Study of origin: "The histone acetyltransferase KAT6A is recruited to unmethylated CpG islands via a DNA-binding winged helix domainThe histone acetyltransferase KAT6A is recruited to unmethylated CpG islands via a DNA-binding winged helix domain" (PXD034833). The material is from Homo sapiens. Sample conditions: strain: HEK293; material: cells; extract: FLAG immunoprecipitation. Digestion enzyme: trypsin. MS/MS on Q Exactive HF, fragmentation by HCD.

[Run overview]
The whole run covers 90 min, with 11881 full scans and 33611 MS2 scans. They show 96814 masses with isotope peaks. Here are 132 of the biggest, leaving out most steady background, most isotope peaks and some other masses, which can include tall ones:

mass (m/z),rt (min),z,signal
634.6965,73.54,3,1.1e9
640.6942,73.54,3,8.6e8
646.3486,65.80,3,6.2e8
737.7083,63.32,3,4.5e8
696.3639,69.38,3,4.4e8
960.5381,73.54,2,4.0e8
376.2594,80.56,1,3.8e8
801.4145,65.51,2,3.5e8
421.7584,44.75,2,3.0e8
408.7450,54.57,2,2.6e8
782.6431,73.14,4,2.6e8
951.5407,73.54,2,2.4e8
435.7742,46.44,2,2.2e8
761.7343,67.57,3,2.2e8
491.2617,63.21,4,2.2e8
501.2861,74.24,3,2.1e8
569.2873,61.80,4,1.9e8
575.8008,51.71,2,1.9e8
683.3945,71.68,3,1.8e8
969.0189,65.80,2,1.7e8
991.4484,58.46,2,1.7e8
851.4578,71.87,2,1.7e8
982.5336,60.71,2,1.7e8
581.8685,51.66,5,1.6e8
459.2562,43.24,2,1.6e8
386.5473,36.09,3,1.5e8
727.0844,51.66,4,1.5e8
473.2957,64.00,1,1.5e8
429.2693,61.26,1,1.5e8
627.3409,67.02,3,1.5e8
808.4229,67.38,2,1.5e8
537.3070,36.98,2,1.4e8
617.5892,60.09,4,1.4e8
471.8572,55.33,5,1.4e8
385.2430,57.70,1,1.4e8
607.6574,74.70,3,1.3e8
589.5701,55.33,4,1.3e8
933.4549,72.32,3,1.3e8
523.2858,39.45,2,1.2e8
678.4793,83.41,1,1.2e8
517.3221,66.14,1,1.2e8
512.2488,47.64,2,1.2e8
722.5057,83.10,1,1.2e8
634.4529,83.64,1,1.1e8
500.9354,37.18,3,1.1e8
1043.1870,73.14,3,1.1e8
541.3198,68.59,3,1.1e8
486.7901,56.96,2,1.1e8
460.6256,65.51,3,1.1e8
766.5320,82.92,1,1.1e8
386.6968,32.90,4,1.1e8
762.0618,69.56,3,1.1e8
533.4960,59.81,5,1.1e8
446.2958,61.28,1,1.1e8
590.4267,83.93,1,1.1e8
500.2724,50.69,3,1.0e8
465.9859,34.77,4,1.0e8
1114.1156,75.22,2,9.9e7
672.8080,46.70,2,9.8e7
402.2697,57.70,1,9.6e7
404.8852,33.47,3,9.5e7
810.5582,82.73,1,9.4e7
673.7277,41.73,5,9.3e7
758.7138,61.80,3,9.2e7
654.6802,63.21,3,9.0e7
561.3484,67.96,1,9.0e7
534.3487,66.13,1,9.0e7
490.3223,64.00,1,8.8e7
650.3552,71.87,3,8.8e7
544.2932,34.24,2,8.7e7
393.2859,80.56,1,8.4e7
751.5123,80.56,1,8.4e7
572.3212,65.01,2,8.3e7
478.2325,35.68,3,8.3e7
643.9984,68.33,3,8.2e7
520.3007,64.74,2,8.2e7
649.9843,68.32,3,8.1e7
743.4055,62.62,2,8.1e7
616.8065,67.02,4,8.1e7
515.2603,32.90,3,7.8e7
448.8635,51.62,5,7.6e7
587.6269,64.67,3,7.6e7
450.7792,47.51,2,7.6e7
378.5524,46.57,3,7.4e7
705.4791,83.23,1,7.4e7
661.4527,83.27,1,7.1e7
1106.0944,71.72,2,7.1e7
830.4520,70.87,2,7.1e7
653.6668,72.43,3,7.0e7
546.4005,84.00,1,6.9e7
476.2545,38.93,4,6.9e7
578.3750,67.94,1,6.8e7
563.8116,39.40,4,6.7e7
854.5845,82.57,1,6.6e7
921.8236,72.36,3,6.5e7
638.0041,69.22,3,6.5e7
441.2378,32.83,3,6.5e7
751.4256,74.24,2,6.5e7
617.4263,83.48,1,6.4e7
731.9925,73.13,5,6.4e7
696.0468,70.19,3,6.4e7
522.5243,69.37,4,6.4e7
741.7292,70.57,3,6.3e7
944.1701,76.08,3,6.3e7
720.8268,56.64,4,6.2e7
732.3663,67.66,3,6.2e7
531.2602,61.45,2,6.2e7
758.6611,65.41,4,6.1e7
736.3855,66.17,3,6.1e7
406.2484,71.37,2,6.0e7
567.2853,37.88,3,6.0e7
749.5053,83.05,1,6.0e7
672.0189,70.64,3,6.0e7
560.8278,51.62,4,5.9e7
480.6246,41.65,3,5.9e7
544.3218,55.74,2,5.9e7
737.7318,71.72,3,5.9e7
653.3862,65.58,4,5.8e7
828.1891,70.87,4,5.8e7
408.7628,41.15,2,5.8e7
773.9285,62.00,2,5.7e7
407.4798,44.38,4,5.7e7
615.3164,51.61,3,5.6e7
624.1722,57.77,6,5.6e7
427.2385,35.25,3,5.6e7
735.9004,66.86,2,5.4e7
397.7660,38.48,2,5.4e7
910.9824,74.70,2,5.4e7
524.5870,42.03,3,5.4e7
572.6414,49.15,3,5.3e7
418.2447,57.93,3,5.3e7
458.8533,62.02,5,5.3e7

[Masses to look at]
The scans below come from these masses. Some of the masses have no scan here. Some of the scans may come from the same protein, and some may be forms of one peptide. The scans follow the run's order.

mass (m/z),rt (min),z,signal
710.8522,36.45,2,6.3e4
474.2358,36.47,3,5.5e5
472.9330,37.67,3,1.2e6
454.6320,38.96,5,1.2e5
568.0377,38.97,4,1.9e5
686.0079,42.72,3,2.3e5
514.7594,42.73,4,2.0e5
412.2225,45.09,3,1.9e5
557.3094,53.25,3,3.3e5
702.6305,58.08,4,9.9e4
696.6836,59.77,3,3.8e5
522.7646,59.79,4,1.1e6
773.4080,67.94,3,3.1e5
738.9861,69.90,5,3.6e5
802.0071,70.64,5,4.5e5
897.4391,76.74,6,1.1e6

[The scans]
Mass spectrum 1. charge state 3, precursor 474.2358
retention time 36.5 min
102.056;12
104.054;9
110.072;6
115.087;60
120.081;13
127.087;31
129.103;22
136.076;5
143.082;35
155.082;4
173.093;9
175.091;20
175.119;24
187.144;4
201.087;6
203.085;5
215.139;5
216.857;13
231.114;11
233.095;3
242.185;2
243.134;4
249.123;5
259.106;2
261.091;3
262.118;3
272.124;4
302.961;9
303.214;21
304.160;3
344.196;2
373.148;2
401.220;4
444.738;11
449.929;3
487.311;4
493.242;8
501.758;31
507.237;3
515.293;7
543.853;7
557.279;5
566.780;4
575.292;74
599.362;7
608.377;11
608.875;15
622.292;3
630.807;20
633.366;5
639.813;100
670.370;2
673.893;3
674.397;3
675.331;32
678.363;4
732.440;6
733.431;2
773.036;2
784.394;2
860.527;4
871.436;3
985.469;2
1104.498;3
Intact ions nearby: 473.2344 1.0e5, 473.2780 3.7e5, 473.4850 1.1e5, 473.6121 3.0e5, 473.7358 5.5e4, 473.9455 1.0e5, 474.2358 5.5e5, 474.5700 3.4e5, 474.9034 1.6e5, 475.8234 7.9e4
Best match: AAEFNSNLNRER
Probability correct: 99%
Marked peaks:
102.056 → E immonium
115.087 → a2
120.081 → F immonium
143.082 → b2
173.093 → AE-CO internal
175.119 → y1
201.087 → AE internal
262.118 → FN internal
272.124 → b3
304.160 → y2
344.196 → y5++
401.220 → y6++
444.738 → y7++
493.242 → y8-NH3++
501.758 → y8++
557.279 → y4-NH3
566.780 → y9-NH3++
575.292 → y9++
630.807 → y10-H2O++
639.813 → y10++
675.331 → y11++
871.436 → y7-NH3

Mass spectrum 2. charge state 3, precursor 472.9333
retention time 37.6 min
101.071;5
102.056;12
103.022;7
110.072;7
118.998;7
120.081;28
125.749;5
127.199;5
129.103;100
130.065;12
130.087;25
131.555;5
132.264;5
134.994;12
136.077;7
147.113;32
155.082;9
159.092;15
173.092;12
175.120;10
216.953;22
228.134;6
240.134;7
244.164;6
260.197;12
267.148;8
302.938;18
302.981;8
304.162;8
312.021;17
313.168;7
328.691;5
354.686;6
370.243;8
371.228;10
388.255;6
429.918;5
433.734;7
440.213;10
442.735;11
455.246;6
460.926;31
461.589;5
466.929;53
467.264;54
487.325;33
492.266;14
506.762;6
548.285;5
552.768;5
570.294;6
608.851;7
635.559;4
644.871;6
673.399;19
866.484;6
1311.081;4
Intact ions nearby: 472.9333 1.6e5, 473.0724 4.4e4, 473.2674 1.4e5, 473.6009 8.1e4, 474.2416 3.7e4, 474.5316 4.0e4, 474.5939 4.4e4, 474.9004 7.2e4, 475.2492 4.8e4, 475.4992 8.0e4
Best match: EAKEKGTWVQLK
Probability correct: 99%
Marked peaks:
101.071 → Q immonium
102.056 → a1
129.103 → y1-H2O
130.087 → y1-NH3
147.113 → y1
159.092 → W immonium
173.092 → a2
228.134 → VQ internal
244.164 → y4++
260.197 → y2
313.168 → b6-H2O++
328.691 → y5-NH3++
370.243 → y3-H2O
371.228 → y3-NH3
388.255 → y3
429.918 → y11+++
440.213 → b4-H2O
466.929 → p-H2O+++
467.264 → p-NH3+++
487.325 → y4
506.762 → b9-NH3++
570.294 → b10-H2O++
608.851 → y10++
673.399 → y5

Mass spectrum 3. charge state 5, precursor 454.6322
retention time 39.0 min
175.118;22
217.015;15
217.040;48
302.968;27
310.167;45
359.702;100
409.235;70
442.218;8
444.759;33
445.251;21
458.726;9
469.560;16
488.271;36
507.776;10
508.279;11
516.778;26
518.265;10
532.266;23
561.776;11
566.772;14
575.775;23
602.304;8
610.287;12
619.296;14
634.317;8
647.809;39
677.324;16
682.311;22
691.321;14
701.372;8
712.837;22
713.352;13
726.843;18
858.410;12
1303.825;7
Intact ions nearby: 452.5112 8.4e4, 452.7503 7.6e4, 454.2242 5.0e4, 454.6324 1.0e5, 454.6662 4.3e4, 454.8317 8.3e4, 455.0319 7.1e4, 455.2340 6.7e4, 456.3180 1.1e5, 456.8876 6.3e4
Best match: GRGGGGGGFRGFSSGSAVVSGGSRR
Probability correct: 90%
Marked peaks:
175.118 → y1
310.167 → y6++
359.702 → y7++
409.235 → y8++
442.218 → b6
444.759 → y9++
458.726 → b11++
488.271 → y10++
507.776 → y11-H2O++
508.279 → y11-H2O++ 13C
516.778 → y11++
532.266 → b12++
566.772 → b13-H2O++
575.775 → b13++
602.304 → y6-NH3
610.287 → b14-H2O++
619.296 → b14++
647.809 → b15++
682.311 → b16-H2O++
691.321 → b16++
701.372 → y7-NH3
726.843 → b17++

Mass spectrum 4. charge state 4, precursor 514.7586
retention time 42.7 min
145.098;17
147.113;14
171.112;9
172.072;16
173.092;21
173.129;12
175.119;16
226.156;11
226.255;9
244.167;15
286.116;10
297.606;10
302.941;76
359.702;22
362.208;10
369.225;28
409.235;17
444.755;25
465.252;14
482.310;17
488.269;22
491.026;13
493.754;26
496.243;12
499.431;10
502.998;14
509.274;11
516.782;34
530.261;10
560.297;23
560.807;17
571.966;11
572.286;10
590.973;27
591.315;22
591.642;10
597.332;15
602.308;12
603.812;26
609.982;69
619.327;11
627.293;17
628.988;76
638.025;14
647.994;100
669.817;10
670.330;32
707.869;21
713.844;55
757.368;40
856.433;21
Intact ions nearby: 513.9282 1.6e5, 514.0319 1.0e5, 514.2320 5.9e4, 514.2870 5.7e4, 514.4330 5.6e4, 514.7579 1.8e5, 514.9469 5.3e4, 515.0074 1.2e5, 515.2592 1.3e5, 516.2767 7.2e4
Relative to scan 3, the neutral mass is about 213.12 Da lighter. Recurring here: scan 3's y1, y7++, y8++, y9++, y10++ and y11++.
Best match: GGGGGGFRGFSSGSAVVSGGSRR
Probability correct: 99%
Marked peaks:
171.112 → AV internal
172.072 → b3
175.119 → y1
286.116 → b5
359.702 → y7++
409.235 → y8++
444.755 → y9++
488.269 → y10++
516.782 → y11++
560.297 → y12++
571.966 → y17+++
590.973 → y18+++
602.308 → y6-NH3
603.812 → y13++
609.982 → y19+++
619.327 → y6
628.988 → y20+++
647.994 → y21+++
669.817 → b16++

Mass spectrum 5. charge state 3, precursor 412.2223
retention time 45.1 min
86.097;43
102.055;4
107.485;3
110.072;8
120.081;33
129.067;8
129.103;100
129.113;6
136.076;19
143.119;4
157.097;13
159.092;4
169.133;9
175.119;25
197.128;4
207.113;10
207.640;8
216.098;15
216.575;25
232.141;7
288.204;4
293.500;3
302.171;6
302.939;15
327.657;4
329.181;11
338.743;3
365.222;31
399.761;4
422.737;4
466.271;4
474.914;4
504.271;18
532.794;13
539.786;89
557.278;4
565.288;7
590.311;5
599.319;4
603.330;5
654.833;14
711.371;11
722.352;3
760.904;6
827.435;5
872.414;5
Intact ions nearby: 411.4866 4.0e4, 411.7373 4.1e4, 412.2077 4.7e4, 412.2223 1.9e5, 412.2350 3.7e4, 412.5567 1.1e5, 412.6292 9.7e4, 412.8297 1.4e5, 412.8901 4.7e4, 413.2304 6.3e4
Best match: GVAYDLGRVER
Probability correct: 99%
Marked peaks:
86.097 → L/I immonium
102.055 → E immonium
129.103 → a2
129.113 → R immonium
136.076 → Y immonium
157.097 → b2
175.119 → y1
365.222 → y6++
422.737 → y7++
504.271 → y8++
539.786 → y9++
827.435 → y7-NH3

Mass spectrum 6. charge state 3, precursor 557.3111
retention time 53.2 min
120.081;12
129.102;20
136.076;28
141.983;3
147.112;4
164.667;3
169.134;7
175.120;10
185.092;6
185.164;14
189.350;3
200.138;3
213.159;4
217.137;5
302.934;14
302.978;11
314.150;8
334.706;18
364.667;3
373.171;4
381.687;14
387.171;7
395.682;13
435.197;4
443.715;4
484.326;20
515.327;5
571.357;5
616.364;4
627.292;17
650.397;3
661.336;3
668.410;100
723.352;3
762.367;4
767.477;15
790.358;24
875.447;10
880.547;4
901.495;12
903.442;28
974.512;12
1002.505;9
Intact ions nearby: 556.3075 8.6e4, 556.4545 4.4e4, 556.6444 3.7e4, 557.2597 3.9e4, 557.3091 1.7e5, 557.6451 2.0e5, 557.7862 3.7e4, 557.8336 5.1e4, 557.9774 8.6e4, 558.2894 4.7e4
Best match: NRNQNYLVPSPVLR
Probability correct: 99%
Marked peaks:
136.076 → Y immonium
175.120 → y1
185.092 → PS internal
185.164 → LV-CO internal
213.159 → LV internal
314.150 → b5++
334.706 → y6++
387.171 → b6-NH3++
395.682 → b6++
443.715 → b7-NH3++
484.326 → y4
571.357 → y5
627.292 → b5
650.397 → y6-H2O
668.410 → y6
762.367 → a6
767.477 → y7
790.358 → b6
875.447 → a7
880.547 → y8
903.442 → b7
974.512 → a8
1002.505 → b8

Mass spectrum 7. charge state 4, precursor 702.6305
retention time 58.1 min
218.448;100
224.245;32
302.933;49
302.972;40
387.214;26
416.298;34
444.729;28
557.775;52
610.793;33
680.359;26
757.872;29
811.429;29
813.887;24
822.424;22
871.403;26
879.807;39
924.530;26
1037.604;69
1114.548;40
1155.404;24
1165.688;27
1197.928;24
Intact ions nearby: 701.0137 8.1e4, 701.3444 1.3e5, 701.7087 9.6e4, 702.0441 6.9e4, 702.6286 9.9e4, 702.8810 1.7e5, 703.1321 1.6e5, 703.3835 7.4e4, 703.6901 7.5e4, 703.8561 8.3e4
Best match: AVEQIRNILKQGIETPEDQNDLRK
Probability correct: 90%
Marked peaks:
387.214 → y6++
416.298 → y3
444.729 → y7++
557.775 → y9++
680.359 → b6-NH3
757.872 → y13++
811.429 → b7
879.807 → y22+++
924.530 → b8
1037.604 → b9
1114.548 → y9
1165.688 → b10

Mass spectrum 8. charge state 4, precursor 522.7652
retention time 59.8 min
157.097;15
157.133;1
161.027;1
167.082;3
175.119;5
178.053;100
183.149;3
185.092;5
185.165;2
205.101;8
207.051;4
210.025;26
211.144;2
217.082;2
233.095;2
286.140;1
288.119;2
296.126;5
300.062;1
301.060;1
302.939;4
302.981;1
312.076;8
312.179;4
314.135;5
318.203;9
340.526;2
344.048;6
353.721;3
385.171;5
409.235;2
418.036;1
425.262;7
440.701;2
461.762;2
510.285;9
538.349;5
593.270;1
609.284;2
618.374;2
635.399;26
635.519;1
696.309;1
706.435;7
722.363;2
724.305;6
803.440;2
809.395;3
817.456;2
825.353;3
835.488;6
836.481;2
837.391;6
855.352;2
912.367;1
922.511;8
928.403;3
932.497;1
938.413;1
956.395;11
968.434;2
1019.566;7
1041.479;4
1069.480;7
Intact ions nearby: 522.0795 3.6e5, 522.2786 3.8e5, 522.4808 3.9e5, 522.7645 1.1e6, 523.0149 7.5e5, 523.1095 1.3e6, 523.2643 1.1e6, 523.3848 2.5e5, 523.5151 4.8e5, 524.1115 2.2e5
Best match: TMDYRGTMIPSEAPLLHR
Probability correct: 99%
Marked peaks:
175.119 → y1
205.101 → a2
233.095 → b2
288.119 → SEA internal
296.126 → PSE-H2O internal
312.179 → y2
314.135 → PSE internal
318.203 → y5++
340.526 → y9+++
353.721 → y6++
385.171 → PSEA internal
409.235 → y7-H2O++
425.262 → y3
461.762 → y8++
510.285 → y9++
538.349 → y4
618.374 → y5-NH3
635.399 → y5
696.309 → a6
706.435 → y6
724.305 → b6
825.353 → b7
922.511 → y8
928.403 → a8
956.395 → b8
1019.566 → y9
1041.479 → a9
1069.480 → b9

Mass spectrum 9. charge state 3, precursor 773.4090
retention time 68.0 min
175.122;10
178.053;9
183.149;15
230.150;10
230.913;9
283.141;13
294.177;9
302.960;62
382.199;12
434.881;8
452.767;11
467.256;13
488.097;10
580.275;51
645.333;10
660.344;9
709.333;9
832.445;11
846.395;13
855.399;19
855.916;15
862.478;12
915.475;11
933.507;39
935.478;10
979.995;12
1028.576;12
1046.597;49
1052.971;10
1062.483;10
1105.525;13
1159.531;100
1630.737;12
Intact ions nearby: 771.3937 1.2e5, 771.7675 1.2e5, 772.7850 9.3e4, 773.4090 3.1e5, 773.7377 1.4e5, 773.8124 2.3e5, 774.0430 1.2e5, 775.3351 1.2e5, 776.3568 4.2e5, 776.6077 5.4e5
Best match: TKVSSYPVALIPGQFQEYYK
Probability correct: 90%
Marked peaks:
230.150 → b2
283.141 → PGQ internal
382.199 → b7++
467.256 → b9++
580.275 → y9++
862.478 → b8
915.475 → b9-H2O
933.507 → b9
1028.576 → b10-H2O
1046.597 → b10
1062.483 → y8
1159.531 → y9

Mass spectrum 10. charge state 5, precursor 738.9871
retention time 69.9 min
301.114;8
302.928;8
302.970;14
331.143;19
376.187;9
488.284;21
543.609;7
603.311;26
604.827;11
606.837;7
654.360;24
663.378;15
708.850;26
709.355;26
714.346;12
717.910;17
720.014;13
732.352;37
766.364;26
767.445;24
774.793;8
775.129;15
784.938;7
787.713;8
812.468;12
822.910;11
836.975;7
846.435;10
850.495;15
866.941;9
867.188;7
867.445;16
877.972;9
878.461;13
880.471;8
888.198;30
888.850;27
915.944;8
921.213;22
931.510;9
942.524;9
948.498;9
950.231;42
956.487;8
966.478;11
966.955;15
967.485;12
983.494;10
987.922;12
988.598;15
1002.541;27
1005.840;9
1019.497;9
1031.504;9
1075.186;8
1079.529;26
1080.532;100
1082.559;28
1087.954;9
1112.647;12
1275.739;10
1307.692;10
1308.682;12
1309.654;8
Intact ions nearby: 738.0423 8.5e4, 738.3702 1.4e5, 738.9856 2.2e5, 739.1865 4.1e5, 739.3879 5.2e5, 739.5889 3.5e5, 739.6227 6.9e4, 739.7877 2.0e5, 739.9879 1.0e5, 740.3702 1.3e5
Best match: IIPKPEFPRADGIVPETWIDGPKDTSVEDALER
Probability correct: 90%
Marked peaks:
488.284 → y4
603.311 → y5
708.850 → y13++
709.355 → y13++ 13C
714.346 → y6-H2O
717.910 → b13++
720.014 → y19+++
732.352 → y6
766.364 → y14++
767.445 → b14++
822.910 → y15++
915.944 → y16++
966.478 → y17++
1019.497 → y9
1079.529 → y19++
1080.532 → y29+++

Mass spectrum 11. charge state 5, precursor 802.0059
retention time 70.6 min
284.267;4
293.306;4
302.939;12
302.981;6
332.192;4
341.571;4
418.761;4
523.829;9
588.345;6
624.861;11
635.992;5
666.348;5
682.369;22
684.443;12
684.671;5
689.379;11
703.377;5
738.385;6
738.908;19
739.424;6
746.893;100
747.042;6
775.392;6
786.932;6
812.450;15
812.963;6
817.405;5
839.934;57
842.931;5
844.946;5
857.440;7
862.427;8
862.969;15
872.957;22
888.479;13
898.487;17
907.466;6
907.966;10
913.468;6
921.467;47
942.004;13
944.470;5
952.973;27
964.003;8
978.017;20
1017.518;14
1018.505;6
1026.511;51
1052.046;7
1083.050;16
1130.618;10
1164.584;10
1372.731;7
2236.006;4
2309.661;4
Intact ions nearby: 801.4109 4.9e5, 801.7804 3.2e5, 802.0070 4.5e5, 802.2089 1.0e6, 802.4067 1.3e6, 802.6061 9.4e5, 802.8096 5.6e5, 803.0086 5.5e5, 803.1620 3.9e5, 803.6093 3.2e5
Best match: RRPVVVEPISDEDWYLFC[Carbamidomethyl]GDTVEILEGKDAGKQGK
Probability correct: 99%
Marked peaks:
332.192 → y3
418.761 → b7++
523.829 → b9++
588.345 → y6
624.861 → b11++
684.671 → y19+++
689.379 → b12++
703.377 → y7
738.385 → b13-NH3++
746.893 → b13++
786.932 → y15++
839.934 → b14++
872.957 → y17++
888.479 → y9
921.467 → b15++
944.470 → y18-NH3++
952.973 → y18++
978.017 → b16++
1017.518 → y10
1026.511 → y19++
1083.050 → y20++
1130.618 → y11
1164.584 → y21++
1372.731 → y13

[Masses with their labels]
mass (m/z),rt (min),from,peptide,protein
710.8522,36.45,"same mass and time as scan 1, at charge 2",AAEFNSNLNRER,PHF10
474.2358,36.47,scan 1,AAEFNSNLNRER,PHF10
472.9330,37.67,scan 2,EAKEKGTWVQLK,RPL21
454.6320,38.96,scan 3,GRGGGGGGFRGFSSGSAVVSGGSRR,"KRT2 (or a close relative), a contaminant"
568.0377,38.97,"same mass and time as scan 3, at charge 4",GRGGGGGGFRGFSSGSAVVSGGSRR,"KRT2 (or a close relative), a contaminant"
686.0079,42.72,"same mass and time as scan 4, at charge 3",GGGGGGFRGFSSGSAVVSGGSRR,"KRT2 (or a close relative), a contaminant"
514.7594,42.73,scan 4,GGGGGGFRGFSSGSAVVSGGSRR,"KRT2 (or a close relative), a contaminant"
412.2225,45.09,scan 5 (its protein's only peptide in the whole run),GVAYDLGRVER,CABIN1 (rests on one peptide)
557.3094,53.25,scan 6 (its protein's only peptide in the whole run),NRNQNYLVPSPVLR,ZNF639 (rests on one peptide)
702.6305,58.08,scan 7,AVEQIRNILKQGIETPEDQNDLRK,SF1
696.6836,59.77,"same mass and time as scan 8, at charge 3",TMDYRGTMIPSEAPLLHR,MRPL24
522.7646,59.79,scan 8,TMDYRGTMIPSEAPLLHR,MRPL24
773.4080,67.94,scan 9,TKVSSYPVALIPGQFQEYYK,PHF10
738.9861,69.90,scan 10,IIPKPEFPRADGIVPETWIDGPKDTSVEDALER,MRPL24
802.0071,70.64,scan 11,RRPVVVEPISDEDWYLFC[Carbamidomethyl]GDTVEILEGKDAGKQGK,MRPL24
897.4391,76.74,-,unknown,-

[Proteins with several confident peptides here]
- Scans 1 and 9: 2 peptides of PHD finger protein 10 (PHF10, Q8WUB8). These scans cover residues 207-218 and 248-267 of its 498 residues.
- Scans 3 and 4: 2 peptides of Keratin, type II cytoskeletal 2 epidermal (KRT2, P35908), a common contaminant. These scans cover residues 11-35 of its 639 residues.
- Scans 8, 10 and 11: 3 peptides of Large ribosomal subunit protein uL24m (MRPL24, Q96A35). These scans cover residues 41-75, 101-118 and 153-185 of its 216 residues.